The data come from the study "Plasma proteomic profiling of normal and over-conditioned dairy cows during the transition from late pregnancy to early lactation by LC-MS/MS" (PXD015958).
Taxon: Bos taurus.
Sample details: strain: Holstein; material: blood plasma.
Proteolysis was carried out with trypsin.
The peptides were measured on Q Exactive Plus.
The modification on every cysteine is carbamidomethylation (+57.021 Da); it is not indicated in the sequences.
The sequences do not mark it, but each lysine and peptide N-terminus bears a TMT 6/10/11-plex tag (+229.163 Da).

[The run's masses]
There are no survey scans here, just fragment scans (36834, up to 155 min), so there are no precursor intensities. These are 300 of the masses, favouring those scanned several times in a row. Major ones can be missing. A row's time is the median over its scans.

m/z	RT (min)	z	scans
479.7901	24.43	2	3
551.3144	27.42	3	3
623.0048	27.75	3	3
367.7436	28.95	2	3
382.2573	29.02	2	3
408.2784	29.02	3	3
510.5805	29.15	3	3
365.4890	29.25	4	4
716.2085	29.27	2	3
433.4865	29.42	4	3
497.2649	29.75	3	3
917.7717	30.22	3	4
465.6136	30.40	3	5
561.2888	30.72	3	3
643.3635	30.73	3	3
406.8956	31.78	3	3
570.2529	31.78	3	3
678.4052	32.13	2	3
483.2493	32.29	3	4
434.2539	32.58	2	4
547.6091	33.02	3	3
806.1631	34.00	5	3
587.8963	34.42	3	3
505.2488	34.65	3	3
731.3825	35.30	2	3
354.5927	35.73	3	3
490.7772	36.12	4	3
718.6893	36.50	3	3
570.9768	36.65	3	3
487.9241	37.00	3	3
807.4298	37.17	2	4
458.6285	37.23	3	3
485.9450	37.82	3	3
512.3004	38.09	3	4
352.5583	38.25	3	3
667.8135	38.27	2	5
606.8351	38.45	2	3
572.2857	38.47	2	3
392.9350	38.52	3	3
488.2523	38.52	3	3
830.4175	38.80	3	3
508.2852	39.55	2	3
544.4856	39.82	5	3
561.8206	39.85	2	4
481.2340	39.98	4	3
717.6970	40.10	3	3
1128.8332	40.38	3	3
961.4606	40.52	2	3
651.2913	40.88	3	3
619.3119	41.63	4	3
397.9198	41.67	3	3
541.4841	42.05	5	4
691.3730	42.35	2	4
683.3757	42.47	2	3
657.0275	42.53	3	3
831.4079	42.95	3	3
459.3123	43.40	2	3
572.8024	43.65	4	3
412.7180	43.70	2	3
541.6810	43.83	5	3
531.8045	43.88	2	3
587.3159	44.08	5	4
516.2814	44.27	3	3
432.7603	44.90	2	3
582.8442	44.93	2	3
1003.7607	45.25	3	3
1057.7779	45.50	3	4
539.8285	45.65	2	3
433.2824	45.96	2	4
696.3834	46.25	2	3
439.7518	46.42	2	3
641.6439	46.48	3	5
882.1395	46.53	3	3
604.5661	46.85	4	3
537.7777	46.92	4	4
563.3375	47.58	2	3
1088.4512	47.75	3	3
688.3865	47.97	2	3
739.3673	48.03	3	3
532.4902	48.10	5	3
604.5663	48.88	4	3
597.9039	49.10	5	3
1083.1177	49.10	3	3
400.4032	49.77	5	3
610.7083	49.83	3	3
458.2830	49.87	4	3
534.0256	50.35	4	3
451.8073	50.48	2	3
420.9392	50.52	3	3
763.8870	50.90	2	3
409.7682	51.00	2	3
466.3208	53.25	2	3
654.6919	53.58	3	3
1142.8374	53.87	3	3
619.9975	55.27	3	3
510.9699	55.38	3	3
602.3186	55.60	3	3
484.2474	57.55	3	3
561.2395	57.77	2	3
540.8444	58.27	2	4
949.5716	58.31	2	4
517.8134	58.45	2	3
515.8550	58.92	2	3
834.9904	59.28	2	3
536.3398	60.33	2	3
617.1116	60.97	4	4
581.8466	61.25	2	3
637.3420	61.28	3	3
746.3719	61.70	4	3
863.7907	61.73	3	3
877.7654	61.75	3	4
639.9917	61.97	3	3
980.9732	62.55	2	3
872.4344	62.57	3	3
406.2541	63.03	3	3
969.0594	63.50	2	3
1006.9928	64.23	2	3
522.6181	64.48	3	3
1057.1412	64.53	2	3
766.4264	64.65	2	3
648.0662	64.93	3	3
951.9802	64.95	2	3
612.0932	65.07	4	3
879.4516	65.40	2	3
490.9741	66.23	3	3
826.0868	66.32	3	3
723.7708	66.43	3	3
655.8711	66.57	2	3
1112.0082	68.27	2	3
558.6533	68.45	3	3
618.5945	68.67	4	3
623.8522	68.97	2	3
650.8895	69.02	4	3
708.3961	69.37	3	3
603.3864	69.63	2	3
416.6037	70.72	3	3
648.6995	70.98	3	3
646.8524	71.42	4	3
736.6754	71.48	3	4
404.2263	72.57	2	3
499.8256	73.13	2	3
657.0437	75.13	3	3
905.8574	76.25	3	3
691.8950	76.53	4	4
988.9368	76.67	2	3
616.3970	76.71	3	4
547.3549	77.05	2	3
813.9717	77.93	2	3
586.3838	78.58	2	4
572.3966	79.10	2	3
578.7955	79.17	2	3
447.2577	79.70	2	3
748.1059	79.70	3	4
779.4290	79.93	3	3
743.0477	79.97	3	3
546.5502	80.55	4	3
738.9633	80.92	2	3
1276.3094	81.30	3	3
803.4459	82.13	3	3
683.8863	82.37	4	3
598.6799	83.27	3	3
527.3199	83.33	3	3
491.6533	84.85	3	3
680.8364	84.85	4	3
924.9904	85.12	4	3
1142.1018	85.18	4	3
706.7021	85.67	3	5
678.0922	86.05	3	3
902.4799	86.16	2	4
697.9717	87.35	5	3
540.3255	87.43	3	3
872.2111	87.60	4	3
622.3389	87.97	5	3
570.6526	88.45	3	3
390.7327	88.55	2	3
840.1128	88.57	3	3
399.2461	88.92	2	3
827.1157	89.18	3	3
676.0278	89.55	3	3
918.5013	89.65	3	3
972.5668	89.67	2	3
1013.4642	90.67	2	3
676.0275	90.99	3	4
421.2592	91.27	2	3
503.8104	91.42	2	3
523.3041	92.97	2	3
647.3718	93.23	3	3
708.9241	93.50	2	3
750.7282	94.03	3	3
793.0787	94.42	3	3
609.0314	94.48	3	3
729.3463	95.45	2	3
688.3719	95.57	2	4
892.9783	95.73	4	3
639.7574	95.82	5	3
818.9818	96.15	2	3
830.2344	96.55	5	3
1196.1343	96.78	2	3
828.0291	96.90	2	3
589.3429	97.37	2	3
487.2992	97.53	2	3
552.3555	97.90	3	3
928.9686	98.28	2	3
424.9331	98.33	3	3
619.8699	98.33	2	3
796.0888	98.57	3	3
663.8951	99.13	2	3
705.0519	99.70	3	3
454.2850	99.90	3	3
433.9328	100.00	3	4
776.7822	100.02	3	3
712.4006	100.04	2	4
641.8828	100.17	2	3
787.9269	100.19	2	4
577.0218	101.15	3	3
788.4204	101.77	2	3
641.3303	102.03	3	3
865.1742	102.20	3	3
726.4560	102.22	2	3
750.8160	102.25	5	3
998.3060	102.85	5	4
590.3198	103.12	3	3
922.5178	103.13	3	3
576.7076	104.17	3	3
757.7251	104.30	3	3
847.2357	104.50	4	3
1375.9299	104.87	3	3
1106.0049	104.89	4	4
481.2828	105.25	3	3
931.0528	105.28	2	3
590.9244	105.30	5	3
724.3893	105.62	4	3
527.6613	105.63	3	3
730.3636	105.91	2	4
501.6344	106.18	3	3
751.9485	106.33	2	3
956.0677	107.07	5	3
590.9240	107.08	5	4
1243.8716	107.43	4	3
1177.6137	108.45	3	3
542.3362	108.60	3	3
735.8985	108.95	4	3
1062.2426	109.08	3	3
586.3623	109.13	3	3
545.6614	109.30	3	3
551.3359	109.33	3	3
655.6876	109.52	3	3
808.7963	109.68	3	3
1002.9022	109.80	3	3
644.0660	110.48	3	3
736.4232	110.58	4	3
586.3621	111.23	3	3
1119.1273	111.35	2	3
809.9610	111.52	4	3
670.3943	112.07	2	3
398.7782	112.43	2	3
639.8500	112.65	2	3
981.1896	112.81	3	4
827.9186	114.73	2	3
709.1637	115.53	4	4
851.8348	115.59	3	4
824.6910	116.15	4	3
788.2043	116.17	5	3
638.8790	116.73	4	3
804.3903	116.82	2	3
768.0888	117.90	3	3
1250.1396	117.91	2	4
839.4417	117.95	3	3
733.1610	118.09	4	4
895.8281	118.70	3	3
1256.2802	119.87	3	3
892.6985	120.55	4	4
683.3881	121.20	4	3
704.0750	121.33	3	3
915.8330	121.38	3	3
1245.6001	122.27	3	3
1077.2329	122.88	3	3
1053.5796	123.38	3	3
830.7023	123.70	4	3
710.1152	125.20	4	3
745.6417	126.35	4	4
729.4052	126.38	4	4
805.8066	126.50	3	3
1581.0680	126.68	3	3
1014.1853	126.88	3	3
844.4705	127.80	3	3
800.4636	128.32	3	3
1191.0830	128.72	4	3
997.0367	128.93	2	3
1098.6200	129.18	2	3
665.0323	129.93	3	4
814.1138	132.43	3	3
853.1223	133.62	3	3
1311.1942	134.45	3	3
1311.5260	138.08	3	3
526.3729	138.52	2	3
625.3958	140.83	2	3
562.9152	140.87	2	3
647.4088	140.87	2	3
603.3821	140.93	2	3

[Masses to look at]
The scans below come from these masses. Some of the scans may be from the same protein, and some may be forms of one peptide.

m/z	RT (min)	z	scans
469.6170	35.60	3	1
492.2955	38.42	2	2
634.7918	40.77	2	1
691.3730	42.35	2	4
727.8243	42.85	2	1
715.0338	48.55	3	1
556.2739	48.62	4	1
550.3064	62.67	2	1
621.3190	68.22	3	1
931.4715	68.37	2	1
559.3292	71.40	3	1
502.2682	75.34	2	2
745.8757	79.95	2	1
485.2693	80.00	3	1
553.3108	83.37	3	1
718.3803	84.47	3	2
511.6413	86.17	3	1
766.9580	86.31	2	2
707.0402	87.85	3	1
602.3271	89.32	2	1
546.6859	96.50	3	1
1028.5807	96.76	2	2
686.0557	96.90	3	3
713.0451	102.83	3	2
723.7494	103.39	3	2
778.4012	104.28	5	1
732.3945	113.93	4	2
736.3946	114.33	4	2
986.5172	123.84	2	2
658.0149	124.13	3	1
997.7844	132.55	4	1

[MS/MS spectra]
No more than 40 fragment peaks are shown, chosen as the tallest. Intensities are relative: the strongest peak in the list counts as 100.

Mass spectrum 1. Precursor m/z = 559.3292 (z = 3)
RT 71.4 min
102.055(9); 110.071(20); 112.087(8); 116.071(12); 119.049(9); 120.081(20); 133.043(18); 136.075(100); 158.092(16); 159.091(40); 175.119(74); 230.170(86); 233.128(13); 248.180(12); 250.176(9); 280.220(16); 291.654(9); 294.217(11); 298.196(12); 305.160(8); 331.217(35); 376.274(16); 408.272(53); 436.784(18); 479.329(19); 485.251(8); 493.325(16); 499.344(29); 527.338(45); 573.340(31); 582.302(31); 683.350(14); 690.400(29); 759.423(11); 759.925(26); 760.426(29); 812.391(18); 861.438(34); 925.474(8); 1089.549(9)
ID: KLDGICWAVR (almost certain, 99%)
Peak assignments: {"112.087": "immonium R-NH3", "133.043": "immonium C(cam)", "158.092": "y1-NH3", "159.091": "immonium W", "175.119": "y1", "230.170": "intact tag", "294.217": "b1 2+", "408.272": "b3 2+", "436.784": "b4 2+", "493.325": "b5 2+", "573.340": "b6 2+", "861.438": "y7", "1089.549": "y9"}

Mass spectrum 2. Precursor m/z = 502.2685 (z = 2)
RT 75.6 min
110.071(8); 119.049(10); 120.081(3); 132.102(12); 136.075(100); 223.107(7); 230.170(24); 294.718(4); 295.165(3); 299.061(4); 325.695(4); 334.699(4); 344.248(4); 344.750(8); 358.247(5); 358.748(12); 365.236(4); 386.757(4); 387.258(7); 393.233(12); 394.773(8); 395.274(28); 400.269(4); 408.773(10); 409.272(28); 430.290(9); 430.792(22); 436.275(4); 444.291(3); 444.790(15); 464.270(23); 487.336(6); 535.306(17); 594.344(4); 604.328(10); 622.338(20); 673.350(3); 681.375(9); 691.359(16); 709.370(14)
ID: YAASSYL (almost certain, 99%)
Peak assignments: {"132.102": "y1", "136.075": "immonium Y", "230.170": "intact tag", "295.165": "y2", "365.236": "a1", "393.233": "b1", "436.275": "a2", "464.270": "b2", "535.306": "b3", "594.344": "a4", "604.328": "b4-H2O", "622.338": "b4", "681.375": "a5", "691.359": "b5-H2O", "709.370": "b5"}

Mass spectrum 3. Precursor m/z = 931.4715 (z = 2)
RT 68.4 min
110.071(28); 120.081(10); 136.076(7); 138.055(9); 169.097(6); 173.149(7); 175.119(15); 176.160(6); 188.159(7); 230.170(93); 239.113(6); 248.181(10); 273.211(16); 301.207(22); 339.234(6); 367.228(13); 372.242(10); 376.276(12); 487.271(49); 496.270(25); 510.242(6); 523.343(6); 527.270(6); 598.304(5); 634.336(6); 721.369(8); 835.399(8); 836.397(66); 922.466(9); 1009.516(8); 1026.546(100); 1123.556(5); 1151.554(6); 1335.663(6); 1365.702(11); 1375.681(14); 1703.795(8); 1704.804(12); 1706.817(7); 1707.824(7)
ID: AADFSDPAFLAHTNR (almost certain, 99%)
Peak assignments: {"110.071": "immonium H", "120.081": "immonium F", "169.097": "int(PA)", "175.119": "y1", "230.170": "intact tag", "239.113": "int(HT)", "273.211": "a1", "301.207": "b1", "372.242": "b2", "487.271": "b3", "510.242": "y4-NH3", "527.270": "y4", "598.304": "y5", "634.336": "b4", "721.369": "b5", "836.397": "b6", "922.466": "precursor-H2O 2+", "1009.516": "y9-NH3", "1026.546": "y9", "1123.556": "y10-H2O", "1151.554": "b9", "1335.663": "b11", "1375.681": "y12"}

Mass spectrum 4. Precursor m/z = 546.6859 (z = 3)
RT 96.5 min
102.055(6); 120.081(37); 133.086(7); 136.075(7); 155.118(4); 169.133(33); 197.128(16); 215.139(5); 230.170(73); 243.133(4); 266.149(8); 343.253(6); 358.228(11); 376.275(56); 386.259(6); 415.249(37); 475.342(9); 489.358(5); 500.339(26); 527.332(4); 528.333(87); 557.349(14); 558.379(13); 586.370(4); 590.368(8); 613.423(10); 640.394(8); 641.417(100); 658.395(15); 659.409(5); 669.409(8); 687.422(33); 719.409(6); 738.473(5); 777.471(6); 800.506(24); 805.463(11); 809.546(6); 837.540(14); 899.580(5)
ID: no confident match

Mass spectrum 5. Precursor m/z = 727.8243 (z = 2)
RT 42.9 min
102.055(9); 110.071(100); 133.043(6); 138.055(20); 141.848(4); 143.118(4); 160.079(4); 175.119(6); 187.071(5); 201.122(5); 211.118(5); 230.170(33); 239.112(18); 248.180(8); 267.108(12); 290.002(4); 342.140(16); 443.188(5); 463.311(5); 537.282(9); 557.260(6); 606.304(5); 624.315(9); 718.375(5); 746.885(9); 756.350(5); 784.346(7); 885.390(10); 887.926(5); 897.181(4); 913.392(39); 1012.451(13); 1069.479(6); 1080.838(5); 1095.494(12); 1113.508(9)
ID: GSYSCEVTHEG (almost certain, 99%)
Peak assignments: {"102.055": "immonium E", "110.071": "immonium H", "133.043": "immonium C(cam)", "187.071": "y2-H2O", "201.122": "int(VT)", "211.118": "int(TH-CO)", "230.170": "intact tag", "239.112": "int(TH)", "267.108": "int(HE)", "342.140": "y3", "443.188": "y4", "537.282": "b3", "606.304": "b4-H2O", "624.315": "b4", "756.350": "a5", "784.346": "b5", "885.390": "a6", "913.392": "b6", "1012.451": "b7", "1095.494": "b8-H2O", "1113.508": "b8"}

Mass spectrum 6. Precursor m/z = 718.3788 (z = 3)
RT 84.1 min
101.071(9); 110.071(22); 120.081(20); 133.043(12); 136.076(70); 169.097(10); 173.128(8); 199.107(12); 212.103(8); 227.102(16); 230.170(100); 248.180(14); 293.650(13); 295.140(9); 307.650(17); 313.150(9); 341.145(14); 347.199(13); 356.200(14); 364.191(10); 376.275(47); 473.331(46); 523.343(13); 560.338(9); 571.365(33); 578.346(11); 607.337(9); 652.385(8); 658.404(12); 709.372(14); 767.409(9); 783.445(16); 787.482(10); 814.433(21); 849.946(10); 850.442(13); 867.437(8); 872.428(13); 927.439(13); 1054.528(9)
ID: YAASSYLSLTSSDW[Oxidation]K (about even, 40%); something unlisted (about even, 60%)
Peak assignments: {"136.076": "immonium Y", "230.170": "intact tag", "376.275": "y1", "560.338": "y2-H2O", "578.346": "y2", "709.372": "b5", "867.437": "y5", "872.428": "b6", "1054.528": "b8-H2O"}

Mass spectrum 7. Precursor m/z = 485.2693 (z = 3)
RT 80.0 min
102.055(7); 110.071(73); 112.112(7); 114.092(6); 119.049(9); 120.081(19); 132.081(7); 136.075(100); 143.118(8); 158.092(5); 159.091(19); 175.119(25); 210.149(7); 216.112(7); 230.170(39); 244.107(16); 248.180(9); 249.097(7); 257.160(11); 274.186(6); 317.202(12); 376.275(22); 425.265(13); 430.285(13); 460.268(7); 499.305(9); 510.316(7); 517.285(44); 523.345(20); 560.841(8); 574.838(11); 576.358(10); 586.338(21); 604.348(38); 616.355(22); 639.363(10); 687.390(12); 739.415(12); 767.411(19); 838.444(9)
ID: SLSSYAVGWVR (almost certain, 99%)
Peak assignments: {"136.075": "immonium Y", "158.092": "y1-NH3", "159.091": "immonium W", "175.119": "y1", "216.112": "int(GW-CO)", "230.170": "intact tag", "244.107": "int(GW)", "257.160": "y2-NH3", "274.186": "y2", "317.202": "b1", "430.285": "b2", "460.268": "y3", "499.305": "b3-H2O", "517.285": "y4", "586.338": "b4-H2O", "604.348": "b4", "616.355": "y5", "687.390": "y6", "739.415": "a5", "767.411": "b5", "838.444": "b6"}

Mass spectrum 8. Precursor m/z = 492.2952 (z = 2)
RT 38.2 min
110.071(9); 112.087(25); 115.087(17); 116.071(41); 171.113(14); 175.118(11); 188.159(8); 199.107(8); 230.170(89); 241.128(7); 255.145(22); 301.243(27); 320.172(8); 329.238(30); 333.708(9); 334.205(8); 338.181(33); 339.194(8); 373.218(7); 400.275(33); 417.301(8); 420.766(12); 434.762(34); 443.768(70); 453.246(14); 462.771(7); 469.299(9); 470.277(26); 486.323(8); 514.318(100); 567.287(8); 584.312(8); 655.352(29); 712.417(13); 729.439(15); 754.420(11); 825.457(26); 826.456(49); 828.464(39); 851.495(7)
ID: VANPTRP (almost certain, 99%)
Peak assignments: {"112.087": "immonium R-NH3", "116.071": "y1", "171.113": "int(PT-CO)", "199.107": "int(PT)", "230.170": "intact tag", "255.145": "y2-NH3", "301.243": "a1", "329.238": "b1", "373.218": "y3", "400.275": "b2", "434.762": "b6 2+", "453.246": "y4-NH3", "486.323": "a3", "514.318": "b3", "567.287": "y5-NH3", "584.312": "y5", "655.352": "y6", "712.417": "b5", "851.495": "b6-NH3"}

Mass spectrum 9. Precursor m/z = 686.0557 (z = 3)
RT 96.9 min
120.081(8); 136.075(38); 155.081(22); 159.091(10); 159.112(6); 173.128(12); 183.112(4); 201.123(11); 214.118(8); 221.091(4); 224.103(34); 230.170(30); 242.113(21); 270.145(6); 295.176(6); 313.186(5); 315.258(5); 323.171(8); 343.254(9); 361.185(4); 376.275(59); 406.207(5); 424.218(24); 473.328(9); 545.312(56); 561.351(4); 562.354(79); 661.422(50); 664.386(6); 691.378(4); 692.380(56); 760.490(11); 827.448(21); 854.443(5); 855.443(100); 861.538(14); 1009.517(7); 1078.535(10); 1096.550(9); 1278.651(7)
ID: ISDFYPGSVTVVWK (almost certain, 99%)
Peak assignments: {"120.081": "immonium F", "136.075": "immonium Y", "155.081": "int(PG)", "159.091": "immonium W", "173.128": "int(VT-CO)", "183.112": "int(VT-H2O)", "201.123": "int(VT)", "224.103": "int(PGS-H2O)", "230.170": "intact tag", "242.113": "int(PGS)", "315.258": "a1", "343.254": "b1", "376.275": "y1", "545.312": "b3", "562.354": "y2", "661.422": "y3", "664.386": "a4", "692.380": "b4", "760.490": "y4", "827.448": "a5", "855.443": "b5", "861.538": "y5", "1009.517": "b7", "1078.535": "b8-H2O", "1096.550": "b8", "1278.651": "b10-H2O"}

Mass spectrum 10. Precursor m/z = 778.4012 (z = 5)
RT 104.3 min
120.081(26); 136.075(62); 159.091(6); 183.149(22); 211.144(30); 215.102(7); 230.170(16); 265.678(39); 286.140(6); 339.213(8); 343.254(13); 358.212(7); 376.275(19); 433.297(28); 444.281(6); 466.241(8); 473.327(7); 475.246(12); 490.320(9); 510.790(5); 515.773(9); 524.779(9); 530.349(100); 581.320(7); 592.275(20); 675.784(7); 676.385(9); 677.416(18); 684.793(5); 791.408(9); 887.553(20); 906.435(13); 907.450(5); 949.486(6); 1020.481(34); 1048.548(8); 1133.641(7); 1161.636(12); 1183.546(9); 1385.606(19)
ID: IFGEDDNYSDVVDAAPPTRPGAGAGSVLPLFPGK (highly likely, 90%)
Peak assignments: {"120.081": "immonium F", "136.075": "immonium Y", "183.149": "int(LP-CO)", "211.144": "int(LP)", "215.102": "int(DV)", "230.170": "intact tag", "265.678": "y3 2+", "286.140": "int(VDA)", "339.213": "y4 2+", "343.254": "b1", "358.212": "int(PLF)", "376.275": "y1", "433.297": "y2", "444.281": "y6 2+", "490.320": "b2", "530.349": "y3", "676.385": "b4", "677.416": "y4", "791.408": "b5", "887.553": "y6", "906.435": "b6", "1020.481": "b7", "1183.546": "b8", "1385.606": "b10"}

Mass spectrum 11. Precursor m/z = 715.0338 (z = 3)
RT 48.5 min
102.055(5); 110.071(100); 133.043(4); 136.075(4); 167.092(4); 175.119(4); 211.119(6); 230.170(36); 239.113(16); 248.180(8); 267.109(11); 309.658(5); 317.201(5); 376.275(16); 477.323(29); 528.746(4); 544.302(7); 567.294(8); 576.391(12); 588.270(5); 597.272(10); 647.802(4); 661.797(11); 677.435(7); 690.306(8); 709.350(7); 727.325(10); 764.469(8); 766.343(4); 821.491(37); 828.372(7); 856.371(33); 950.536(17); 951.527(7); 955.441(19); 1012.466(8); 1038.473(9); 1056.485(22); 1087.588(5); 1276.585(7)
ID: SYSCEVTHEGSTVTK (highly likely, 90%)
Peak assignments: {"102.055": "immonium E", "110.071": "immonium H", "133.043": "immonium C(cam)", "136.075": "immonium Y", "211.119": "int(TH-CO)", "230.170": "intact tag", "239.113": "int(TH)", "267.109": "int(HE)", "317.201": "b1", "376.275": "y1", "477.323": "y2", "544.302": "y8 2+", "567.294": "b3", "576.391": "y3", "588.270": "b8-H2O 2+", "597.272": "b8 2+", "661.797": "b9 2+", "677.435": "y4", "690.306": "b10 2+", "709.350": "precursor-NH3 3+", "727.325": "b4", "764.469": "y5", "821.491": "y6", "828.372": "a5", "856.371": "b5", "950.536": "y7", "955.441": "b6", "1038.473": "b7-H2O", "1056.485": "b7", "1087.588": "y8"}

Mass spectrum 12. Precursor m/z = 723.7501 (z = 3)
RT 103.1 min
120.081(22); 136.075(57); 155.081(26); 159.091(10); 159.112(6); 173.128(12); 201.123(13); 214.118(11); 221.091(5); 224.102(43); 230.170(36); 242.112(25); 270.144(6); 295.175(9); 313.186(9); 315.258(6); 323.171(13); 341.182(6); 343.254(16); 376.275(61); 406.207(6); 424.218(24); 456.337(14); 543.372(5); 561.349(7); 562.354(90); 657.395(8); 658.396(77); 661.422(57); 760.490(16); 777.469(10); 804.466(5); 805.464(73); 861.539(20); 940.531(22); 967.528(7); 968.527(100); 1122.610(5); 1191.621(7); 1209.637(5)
Against scan 9, the neutral mass is about 113.08 Da heavier. Recurring here: that scan's b1, y1, y2, y3, y4 and y5. Moved by the same mass: scan 9's b3 to 658.396 (b4 here), b4 to 805.464 (b5 here), b5 to 968.527 (b6 here), b7 to 1122.610 (b8 here), b8 to 1209.637 (b9 here).
ID: LISDFYPGSVTVVWK (almost certain, 99%)
Peak assignments: {"120.081": "immonium F", "136.075": "immonium Y", "155.081": "int(PG)", "159.091": "immonium W", "173.128": "int(IS-CO)", "201.123": "int(IS)", "224.102": "int(PGS-H2O)", "230.170": "intact tag", "242.112": "int(PGS)", "315.258": "a1", "341.182": "int(PGSV)", "343.254": "b1", "376.275": "y1", "456.337": "b2", "543.372": "b3", "562.354": "y2", "658.396": "b4", "661.422": "y3", "760.490": "y4", "777.469": "a5", "805.464": "b5", "861.539": "y5", "940.531": "a6", "968.527": "b6", "1122.610": "b8", "1191.621": "b9-H2O", "1209.637": "b9"}

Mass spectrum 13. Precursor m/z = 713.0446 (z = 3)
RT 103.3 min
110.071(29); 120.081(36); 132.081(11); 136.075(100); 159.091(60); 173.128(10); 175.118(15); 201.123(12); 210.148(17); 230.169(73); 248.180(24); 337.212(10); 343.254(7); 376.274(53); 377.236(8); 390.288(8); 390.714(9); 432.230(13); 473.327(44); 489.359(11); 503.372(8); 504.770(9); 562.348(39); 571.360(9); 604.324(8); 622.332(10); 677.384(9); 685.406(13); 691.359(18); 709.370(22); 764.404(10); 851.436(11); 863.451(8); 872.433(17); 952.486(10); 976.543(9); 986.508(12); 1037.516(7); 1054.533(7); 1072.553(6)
ID: YAASSYLSLTSSDWK (almost certain, 99%)
Peak assignments: {"136.075": "immonium Y", "159.091": "immonium W", "173.128": "int(LS-CO)", "201.123": "int(LS)", "230.169": "intact tag", "376.274": "y1", "562.348": "y2", "604.324": "b4-H2O", "622.332": "b4", "677.384": "y3", "691.359": "b5-H2O", "709.370": "b5", "764.404": "y4", "851.436": "y5", "872.433": "b6", "952.486": "y6", "1054.533": "b8-H2O", "1072.553": "b8"}

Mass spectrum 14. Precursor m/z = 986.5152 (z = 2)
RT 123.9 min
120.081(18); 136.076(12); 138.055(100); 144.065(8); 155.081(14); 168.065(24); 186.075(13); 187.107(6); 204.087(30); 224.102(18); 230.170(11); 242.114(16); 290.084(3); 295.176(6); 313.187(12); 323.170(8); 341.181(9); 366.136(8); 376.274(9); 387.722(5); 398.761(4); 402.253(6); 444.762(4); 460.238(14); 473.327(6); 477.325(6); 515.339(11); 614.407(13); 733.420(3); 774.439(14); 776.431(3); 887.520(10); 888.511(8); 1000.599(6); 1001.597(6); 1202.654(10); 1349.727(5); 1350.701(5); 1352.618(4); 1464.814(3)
ID: ATLVCLISDFYPGSVT (almost certain, 99%)
Peak assignments: {"120.081": "immonium F", "136.076": "immonium Y", "224.102": "int(PGS-H2O)", "230.170": "intact tag", "242.114": "int(PGS)", "341.181": "int(PGSV)", "402.253": "b2", "460.238": "y5", "515.339": "b3", "614.407": "b4", "774.439": "b5", "887.520": "b6", "1000.599": "b7", "1001.597": "b7 iso1", "1202.654": "b9", "1349.727": "b10"}

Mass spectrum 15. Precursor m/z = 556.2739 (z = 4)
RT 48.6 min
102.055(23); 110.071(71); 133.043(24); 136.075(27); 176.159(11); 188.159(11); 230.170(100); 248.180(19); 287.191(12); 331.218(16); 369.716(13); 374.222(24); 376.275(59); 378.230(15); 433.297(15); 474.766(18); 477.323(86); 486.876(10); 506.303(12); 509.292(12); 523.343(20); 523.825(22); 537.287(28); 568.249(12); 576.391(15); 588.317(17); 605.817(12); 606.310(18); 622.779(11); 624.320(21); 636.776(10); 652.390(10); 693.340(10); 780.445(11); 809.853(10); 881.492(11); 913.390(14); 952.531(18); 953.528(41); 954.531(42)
Compared with scan 11, the neutral mass is about 78.99 Da heavier. Recurring here: scan 11's y1, y2 and y3.
ID: GSYSCEVTHEGSTVTK with a sodium ion in place of a proton (+21.982 Da); the site is not settled (highly likely, 90%)
Peak assignments: {"102.055": "immonium E", "110.071": "immonium H", "133.043": "immonium C(cam)", "136.075": "immonium Y", "230.170": "intact tag", "287.191": "b1", "374.222": "b2", "376.275": "y1", "477.323": "y2", "509.292": "a3", "537.287": "b3", "576.391": "y3", "605.817": "y9 2+", "606.310": "b4-H2O", "624.320": "b4", "913.390": "b6"}

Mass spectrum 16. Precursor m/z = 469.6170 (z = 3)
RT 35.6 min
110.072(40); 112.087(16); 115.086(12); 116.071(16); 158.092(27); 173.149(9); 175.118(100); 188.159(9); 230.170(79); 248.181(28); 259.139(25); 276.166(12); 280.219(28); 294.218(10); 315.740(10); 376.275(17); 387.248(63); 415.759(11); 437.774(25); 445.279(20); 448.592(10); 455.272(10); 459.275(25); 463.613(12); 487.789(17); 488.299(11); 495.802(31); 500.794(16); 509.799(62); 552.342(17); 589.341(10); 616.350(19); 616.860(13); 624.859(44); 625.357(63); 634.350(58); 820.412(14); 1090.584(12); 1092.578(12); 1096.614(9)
ID: KADGSTITR (almost certain, 99%)
Peak assignments: {"112.087": "immonium R-NH3", "158.092": "y1-NH3", "175.118": "y1", "230.170": "intact tag", "259.139": "y2-NH3", "276.166": "y2", "294.218": "b1 2+", "387.248": "b3 2+", "415.759": "b4 2+", "459.275": "b5 2+", "463.613": "precursor-H2O 3+", "500.794": "b6-H2O 2+", "509.799": "b6 2+", "616.860": "b8 2+", "634.350": "y6", "820.412": "y8"}

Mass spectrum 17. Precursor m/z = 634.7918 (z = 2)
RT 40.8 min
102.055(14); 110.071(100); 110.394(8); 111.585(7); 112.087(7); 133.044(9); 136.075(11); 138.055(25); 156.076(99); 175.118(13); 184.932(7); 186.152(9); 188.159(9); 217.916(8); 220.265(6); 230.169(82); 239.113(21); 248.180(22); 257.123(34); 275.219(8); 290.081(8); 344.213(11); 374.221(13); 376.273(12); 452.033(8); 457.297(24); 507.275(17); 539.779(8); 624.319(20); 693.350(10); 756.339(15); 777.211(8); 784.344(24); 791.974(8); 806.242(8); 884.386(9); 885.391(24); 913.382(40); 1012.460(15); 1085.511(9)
Against scan 5, this peptide measures about 186.07 Da lighter. Shared peaks include scan 5's b4, b5, b6 and b7. Moved by the same mass: that scan's y3 to 156.076 (y1 here), y4 to 257.123 (y2 here).
ID: GSYSCEVTH (almost certain, 99%)
Peak assignments: {"102.055": "immonium E", "110.071": "immonium H", "133.044": "immonium C(cam)", "136.075": "immonium Y", "156.076": "y1", "230.169": "intact tag", "239.113": "y2-H2O", "257.123": "y2", "290.081": "int(CE)", "374.221": "b2", "624.319": "b4", "784.344": "b5", "885.391": "a6", "913.382": "b6", "1012.460": "b7"}

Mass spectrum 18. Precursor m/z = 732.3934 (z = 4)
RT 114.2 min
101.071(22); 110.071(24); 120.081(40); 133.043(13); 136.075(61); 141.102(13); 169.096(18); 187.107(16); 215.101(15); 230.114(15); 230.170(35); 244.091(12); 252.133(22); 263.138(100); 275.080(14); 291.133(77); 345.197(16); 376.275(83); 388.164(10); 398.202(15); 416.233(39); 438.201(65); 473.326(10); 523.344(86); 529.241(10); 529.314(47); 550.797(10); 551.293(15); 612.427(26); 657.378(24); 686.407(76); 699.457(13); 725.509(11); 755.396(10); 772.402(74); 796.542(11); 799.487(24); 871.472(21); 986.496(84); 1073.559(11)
ID: DALQDVDPATQMLLLNCLYFK (almost certain, 99%)
Peak assignments: {"101.071": "immonium Q", "120.081": "immonium F", "133.043": "immonium C(cam)", "136.075": "immonium Y", "141.102": "int(PA-CO)", "169.096": "int(PA)", "187.107": "int(DV-CO)", "215.101": "int(DV)", "230.114": "int(TQ)", "230.170": "intact tag", "244.091": "int(QD)", "275.080": "int(NC)", "345.197": "b1", "376.275": "y1", "388.164": "int(LNC)", "398.202": "int(PATQ)", "416.233": "b2", "523.344": "y2", "529.241": "int(PATQM)", "529.314": "b3", "657.378": "b4", "686.407": "y3", "772.402": "b5", "799.487": "y4", "871.472": "b6", "986.496": "b7", "1073.559": "y6"}

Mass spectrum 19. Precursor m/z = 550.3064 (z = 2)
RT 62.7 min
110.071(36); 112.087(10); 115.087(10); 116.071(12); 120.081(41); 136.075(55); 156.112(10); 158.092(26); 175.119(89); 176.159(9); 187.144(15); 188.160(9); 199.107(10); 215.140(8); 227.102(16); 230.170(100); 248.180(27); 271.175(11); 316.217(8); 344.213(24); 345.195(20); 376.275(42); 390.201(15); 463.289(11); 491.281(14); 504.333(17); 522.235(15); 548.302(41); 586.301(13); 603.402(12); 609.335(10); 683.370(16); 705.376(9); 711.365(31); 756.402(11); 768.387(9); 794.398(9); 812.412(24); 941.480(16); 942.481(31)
ID: NFGYTLR (almost certain, 99%)
Peak assignments: {"112.087": "immonium R-NH3", "120.081": "immonium F", "136.075": "immonium Y", "158.092": "y1-NH3", "175.119": "y1", "187.144": "int(TL-CO)", "215.140": "int(TL)", "230.170": "intact tag", "271.175": "y2-NH3", "316.217": "a1", "344.213": "b1", "463.289": "a2", "491.281": "b2", "548.302": "b3", "609.335": "y5", "683.370": "a4", "711.365": "b4", "756.402": "y6", "794.398": "b5-H2O", "812.412": "b5"}

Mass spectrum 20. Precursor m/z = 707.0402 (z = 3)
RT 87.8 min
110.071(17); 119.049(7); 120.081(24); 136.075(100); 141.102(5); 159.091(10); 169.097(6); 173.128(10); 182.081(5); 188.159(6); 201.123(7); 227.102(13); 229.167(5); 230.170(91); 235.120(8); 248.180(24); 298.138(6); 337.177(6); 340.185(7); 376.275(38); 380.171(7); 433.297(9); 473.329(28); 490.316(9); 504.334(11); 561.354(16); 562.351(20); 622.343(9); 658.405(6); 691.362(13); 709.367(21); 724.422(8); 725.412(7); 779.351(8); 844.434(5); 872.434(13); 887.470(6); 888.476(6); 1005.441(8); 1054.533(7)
ID: YAASSYLS[Dehydrated]LTSSDWK (less likely, 10%); YAASSYLSLTSS[Dehydrated]DWK (less likely, 5%); YAASSYLSLTS[Dehydrated]SDWK (less likely, 5%); YAASSYLSLTSSD[Dehydrated]WK (less likely, 5%); something unlisted (more likely than not, 75%)
Peak assignments (best match): {"136.075": "immonium Y", "159.091": "immonium W", "230.170": "intact tag", "376.275": "y1", "562.351": "y2", "622.343": "b4", "691.362": "b5-H2O", "709.367": "b5", "844.434": "a6", "872.434": "b6", "1054.533": "b8"}

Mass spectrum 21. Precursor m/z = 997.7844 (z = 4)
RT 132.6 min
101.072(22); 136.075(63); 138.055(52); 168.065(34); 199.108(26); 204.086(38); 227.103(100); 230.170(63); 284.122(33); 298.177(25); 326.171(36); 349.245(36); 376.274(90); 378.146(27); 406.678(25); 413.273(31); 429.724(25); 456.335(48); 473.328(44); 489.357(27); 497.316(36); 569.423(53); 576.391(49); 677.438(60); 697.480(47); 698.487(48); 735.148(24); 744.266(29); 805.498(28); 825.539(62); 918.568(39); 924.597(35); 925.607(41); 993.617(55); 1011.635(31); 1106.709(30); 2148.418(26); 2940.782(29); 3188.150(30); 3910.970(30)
ID: no confident match

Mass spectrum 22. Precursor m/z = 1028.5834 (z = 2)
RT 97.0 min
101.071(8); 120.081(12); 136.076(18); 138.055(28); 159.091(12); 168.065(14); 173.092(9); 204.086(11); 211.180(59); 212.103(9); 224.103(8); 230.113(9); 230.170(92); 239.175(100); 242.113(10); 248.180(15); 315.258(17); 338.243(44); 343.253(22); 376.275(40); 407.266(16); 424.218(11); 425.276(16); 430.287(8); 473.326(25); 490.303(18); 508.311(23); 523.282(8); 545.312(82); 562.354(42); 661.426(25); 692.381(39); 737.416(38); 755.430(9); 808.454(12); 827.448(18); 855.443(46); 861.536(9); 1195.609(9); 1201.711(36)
Same neutral mass as scan 9, in a different charge state and at about the same time. Recurring here: scan 9's b1, b3, b4, b5, y1, y2, y3 and y5.
ID: ISDFYPGSVTVVWK (almost certain, 99%)
Peak assignments: {"120.081": "immonium F", "136.076": "immonium Y", "159.091": "immonium W", "224.103": "int(PGS-H2O)", "230.170": "intact tag", "242.113": "int(PGS)", "315.258": "a1", "343.253": "b1", "376.275": "y1", "430.287": "b2", "545.312": "b3", "562.354": "y2", "661.426": "y3", "692.381": "b4", "827.448": "a5", "855.443": "b5", "861.536": "y5", "1195.609": "b9", "1201.711": "y9"}

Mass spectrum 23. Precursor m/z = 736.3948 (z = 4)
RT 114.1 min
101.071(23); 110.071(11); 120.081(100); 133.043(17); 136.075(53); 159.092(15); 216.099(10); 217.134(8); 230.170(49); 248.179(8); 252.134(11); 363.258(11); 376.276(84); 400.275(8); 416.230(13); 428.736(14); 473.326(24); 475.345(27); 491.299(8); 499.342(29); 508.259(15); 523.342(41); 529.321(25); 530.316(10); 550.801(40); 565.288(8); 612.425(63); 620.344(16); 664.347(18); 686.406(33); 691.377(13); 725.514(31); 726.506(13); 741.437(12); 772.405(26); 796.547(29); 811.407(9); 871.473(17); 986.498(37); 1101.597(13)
Relative to scan 18, the neutral mass is about 16.01 Da heavier. The peaks in common include scan 18's b2, b3, b5, b6, b7, y1, y2 and y3.
ID: DALQDVDPATQM[Oxidation]LLLNCLYFK (highly likely, 90%)
Peak assignments: {"101.071": "immonium Q", "120.081": "immonium F", "133.043": "immonium C(cam)", "136.075": "immonium Y", "230.170": "intact tag", "376.276": "y1", "416.230": "b2", "523.342": "y2", "529.321": "b3", "686.406": "y3", "772.405": "b5", "871.473": "b6", "986.498": "b7"}

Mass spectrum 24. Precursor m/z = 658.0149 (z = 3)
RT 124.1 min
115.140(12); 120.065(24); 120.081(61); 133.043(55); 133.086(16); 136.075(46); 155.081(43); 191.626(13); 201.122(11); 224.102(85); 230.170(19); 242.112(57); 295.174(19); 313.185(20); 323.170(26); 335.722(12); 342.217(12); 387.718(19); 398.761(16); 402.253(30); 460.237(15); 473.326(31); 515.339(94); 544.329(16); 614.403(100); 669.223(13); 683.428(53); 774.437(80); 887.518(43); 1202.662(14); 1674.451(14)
The same neutral mass as scan 14, in a different charge state and at about the same time. Recurring here: scan 14's b2, b3, b4, b5, b6, b9 and y5.
ID: ATLVCLISDFYPGSVT (almost certain, 99%)
Peak assignments: {"120.065": "y1", "120.081": "immonium F", "133.043": "immonium C(cam)", "136.075": "immonium Y", "155.081": "int(PG)", "201.122": "y2-H2O", "224.102": "int(PGS-H2O)", "230.170": "intact tag", "242.112": "int(PGS)", "402.253": "b2", "460.237": "y5", "515.339": "b3", "614.403": "b4", "774.437": "b5", "887.518": "b6", "1202.662": "b9"}

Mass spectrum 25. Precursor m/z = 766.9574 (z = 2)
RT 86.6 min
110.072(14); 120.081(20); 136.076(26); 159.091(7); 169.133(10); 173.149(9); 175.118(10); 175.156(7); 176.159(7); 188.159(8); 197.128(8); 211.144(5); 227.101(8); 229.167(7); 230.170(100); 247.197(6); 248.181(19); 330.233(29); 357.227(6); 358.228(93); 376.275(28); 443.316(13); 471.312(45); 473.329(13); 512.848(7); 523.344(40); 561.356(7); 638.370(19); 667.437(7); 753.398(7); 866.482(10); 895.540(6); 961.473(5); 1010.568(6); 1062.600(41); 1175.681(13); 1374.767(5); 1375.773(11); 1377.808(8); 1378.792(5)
ID: QLPVLDDFK (almost certain, 99%)
Peak assignments: {"120.081": "immonium F", "169.133": "int(PV-CO)", "197.128": "int(PV)", "211.144": "int(LP)", "230.170": "intact tag", "330.233": "a1", "358.228": "b1", "376.275": "y1", "443.316": "a2", "471.312": "b2", "523.344": "y2", "638.370": "y3", "667.437": "b4", "753.398": "y4", "866.482": "y5", "895.540": "b6", "1010.568": "b7", "1062.600": "y7", "1175.681": "y8"}

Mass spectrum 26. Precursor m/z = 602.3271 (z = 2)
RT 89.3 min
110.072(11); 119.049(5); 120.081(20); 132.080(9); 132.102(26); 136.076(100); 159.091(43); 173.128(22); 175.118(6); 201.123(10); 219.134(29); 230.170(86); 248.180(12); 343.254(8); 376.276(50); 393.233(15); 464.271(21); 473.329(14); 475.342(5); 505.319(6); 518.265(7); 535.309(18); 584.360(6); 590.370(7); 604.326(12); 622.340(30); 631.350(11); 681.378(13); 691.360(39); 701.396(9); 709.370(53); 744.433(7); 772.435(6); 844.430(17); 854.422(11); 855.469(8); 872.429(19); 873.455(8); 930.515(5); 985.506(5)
Compared with scan 2, the neutral mass is about 200.12 Da heavier. The peaks in common include that scan's b1, b2, b3, b4, b5 and y1.
ID: YAASSYLSL (almost certain, 99%)
Peak assignments: {"132.102": "y1", "136.076": "immonium Y", "201.123": "y2-H2O", "219.134": "y2", "230.170": "intact tag", "393.233": "b1", "464.271": "b2", "535.309": "b3", "604.326": "b4-H2O", "622.340": "b4", "681.378": "a5", "691.360": "b5-H2O", "709.370": "b5", "854.422": "b6-H2O", "872.429": "b6", "985.506": "b7"}

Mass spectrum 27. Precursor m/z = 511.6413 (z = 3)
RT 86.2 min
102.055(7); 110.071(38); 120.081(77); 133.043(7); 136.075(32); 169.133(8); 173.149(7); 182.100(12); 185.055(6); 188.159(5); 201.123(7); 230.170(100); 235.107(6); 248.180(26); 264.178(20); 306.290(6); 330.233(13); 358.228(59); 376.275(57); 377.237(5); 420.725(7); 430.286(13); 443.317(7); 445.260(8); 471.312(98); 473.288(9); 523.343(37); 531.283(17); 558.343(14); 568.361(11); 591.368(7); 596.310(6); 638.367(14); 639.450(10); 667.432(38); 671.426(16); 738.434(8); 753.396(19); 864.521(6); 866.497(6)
Same neutral mass as scan 25, in a different charge state and at about the same time. The peaks in common include scan 25's b1, b2, b4, y1, y2, y3 and y4.
ID: QLPVLDDFK (almost certain, 99%)
Peak assignments: {"120.081": "immonium F", "230.170": "intact tag", "330.233": "a1", "358.228": "b1", "376.275": "y1", "443.317": "a2", "471.312": "b2", "523.343": "y2", "568.361": "b3", "638.367": "y3", "667.432": "b4", "753.396": "y4"}

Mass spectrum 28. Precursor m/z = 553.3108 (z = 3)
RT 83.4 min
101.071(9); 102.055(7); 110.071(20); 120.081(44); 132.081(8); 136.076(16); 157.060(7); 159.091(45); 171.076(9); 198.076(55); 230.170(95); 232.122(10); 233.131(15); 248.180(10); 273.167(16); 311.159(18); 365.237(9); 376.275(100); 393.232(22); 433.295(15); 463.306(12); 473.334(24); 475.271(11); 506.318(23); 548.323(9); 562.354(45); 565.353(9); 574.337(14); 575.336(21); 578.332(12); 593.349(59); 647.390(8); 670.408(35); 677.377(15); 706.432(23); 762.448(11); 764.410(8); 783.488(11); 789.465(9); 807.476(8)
Compared with scan 13, this peptide measures about 479.20 Da lighter. Recurring here: scan 13's y1, y2, y3 and y4. Moved by the same mass: that scan's b6 to 393.232 (b1 here), b8 to 593.349 (b3 here).
ID: YLSLTSSDWK (almost certain, 99%)
Peak assignments: {"136.076": "immonium Y", "159.091": "immonium W", "230.170": "intact tag", "273.167": "y2-NH3 2+", "365.237": "a1", "376.275": "y1", "393.232": "b1", "506.318": "b2", "562.354": "y2", "565.353": "a3", "575.336": "b3-H2O", "593.349": "b3", "677.377": "y3", "706.432": "b4", "764.410": "y4", "789.465": "b5-H2O", "807.476": "b5"}

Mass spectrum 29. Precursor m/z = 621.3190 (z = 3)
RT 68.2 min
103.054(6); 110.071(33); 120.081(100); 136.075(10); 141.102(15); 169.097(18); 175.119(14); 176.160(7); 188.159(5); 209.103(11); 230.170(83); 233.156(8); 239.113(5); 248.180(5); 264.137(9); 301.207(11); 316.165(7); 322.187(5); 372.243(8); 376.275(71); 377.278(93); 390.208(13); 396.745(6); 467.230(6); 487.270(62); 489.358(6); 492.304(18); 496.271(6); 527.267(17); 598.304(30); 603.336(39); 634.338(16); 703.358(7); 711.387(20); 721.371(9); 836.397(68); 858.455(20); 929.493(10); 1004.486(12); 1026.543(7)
The same neutral mass as scan 3, in a different charge state and at about the same time. Shared peaks include scan 3's b3, b4, b5, b6, y1, y4, y5 and y9.
ID: AADFSDPAFLAHTNR (almost certain, 99%)
Peak assignments: {"110.071": "immonium H", "120.081": "immonium F", "141.102": "int(PA-CO)", "169.097": "int(PA)", "175.119": "y1", "209.103": "int(AH)", "230.170": "intact tag", "239.113": "int(HT)", "264.137": "y4 2+", "301.207": "b1", "316.165": "int(PAF)", "322.187": "int(LAH)", "372.243": "b2", "390.208": "y3", "487.270": "b3", "527.267": "y4", "598.304": "y5", "634.338": "b4", "703.358": "b5-H2O", "711.387": "y6", "721.371": "b5", "836.397": "b6", "858.455": "y7", "929.493": "y8", "1004.486": "b8", "1026.543": "y9"}

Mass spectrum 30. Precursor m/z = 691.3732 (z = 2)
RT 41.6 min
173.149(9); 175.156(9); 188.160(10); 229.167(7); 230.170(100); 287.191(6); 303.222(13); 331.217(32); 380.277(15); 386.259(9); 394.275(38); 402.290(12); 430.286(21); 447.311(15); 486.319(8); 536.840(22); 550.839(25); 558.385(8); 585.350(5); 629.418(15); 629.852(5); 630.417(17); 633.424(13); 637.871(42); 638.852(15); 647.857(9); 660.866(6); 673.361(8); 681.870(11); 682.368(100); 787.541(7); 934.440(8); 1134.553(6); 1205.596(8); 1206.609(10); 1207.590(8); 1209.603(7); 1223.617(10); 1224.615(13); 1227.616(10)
ID: unassigned

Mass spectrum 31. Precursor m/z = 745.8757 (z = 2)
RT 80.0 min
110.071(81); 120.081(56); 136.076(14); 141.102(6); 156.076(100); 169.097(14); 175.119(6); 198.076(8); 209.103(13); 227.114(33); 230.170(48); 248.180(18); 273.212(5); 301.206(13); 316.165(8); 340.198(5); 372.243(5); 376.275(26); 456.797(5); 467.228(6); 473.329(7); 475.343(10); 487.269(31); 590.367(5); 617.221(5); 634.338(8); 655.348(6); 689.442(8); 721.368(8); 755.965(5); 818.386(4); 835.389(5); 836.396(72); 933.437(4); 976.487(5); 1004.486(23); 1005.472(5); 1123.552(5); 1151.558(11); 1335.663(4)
Relative to scan 3, the neutral mass is about 371.19 Da lighter. Recurring here: that scan's b1, b2, b3, b4, b5, b6, b9 and b11. Moved by the same mass: scan 3's y4 to 156.076 (y1 here), y5 to 227.114 (y2 here), y9 to 655.348 (y6 here).
ID: AADFSDPAFLAH (almost certain, 99%)
Peak assignments: {"110.071": "immonium H", "120.081": "immonium F", "141.102": "int(PA-CO)", "156.076": "y1", "169.097": "int(PA)", "209.103": "y2-H2O", "227.114": "y2", "230.170": "intact tag", "273.212": "a1", "301.206": "b1", "316.165": "int(PAF)", "340.198": "y3", "372.243": "b2", "487.269": "b3", "634.338": "b4", "655.348": "y6", "721.368": "b5", "818.386": "b6-H2O", "836.396": "b6", "933.437": "b7", "976.487": "a8", "1004.486": "b8", "1123.552": "a9", "1151.558": "b9", "1335.663": "b11"}

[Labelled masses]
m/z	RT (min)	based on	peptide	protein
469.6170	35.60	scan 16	KADGSTITR	IGL@
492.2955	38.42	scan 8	VANPTRP	SERPIND1
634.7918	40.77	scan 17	GSYSCEVTH	IGL@
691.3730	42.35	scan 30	unknown	-
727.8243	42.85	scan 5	GSYSCEVTHEG	IGL@
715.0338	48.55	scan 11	SYSCEVTHEGSTVTK	IGL@
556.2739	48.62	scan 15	GSYSCEVTHEGSTVTK + a sodium ion in place of a proton (+21.982 Da) (site open)	IGL@
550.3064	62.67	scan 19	NFGYTLR	SERPIND1
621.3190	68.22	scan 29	AADFSDPAFLAHTNR	SERPIND1
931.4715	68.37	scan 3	AADFSDPAFLAHTNR	SERPIND1
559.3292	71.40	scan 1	KLDGICWAVR	C8G
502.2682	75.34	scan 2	YAASSYL	IGL@
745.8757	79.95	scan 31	AADFSDPAFLAH	SERPIND1
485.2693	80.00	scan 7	SLSSYAVGWVR	Ig-like domain-containing protein (A0ABI0NJN8)
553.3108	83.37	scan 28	YLSLTSSDWK	IGL@
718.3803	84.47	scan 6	YAASSYLSLTSSDW[Oxidation]K (only a guess)	IGL@, if the peptide is right
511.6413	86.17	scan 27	QLPVLDDFK	SERPIND1
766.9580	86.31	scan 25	QLPVLDDFK	SERPIND1
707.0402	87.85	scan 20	YAASSYLS[Dehydrated]LTSSDWK (only a guess)	IGL@, if the peptide is right
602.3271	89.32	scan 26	YAASSYLSL	IGL@
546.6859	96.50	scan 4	unknown	-
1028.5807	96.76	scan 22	ISDFYPGSVTVVWK	IGL@
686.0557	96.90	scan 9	ISDFYPGSVTVVWK	IGL@
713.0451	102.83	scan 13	YAASSYLSLTSSDWK	IGL@
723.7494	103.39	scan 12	LISDFYPGSVTVVWK	IGL@
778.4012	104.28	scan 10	IFGEDDNYSDVVDAAPPTRPGAGAGSVLPLFPGK	SERPIND1
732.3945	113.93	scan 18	DALQDVDPATQMLLLNCLYFK	SERPIND1
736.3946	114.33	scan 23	DALQDVDPATQM[Oxidation]LLLNCLYFK	SERPIND1
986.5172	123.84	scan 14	ATLVCLISDFYPGSVT	IGL@
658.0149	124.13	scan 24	ATLVCLISDFYPGSVT	IGL@
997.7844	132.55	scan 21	unknown	-

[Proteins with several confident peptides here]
- Scans 2, 5, 9, 11, 12, 13, 14, 15, 16, 17, 22, 24, 26 and 28: 12 peptides of Immunoglobulin light chain, lambda gene cluster (IGL@, Q1RMN8). These scans cover residues 152-179, 194-208 and 211-226 of its 234 residues. Scans 6 and 20 may belong here too.
- Scans 3, 8, 10, 18, 19, 23, 25, 27, 29 and 31: 7 peptides of Serpin family D member 1 (SERPIND1, F6R4P6). These scans cover residues 154-187, 280-286, 296-304, 317-331, 343-363 and 560-566 of its 566 residues.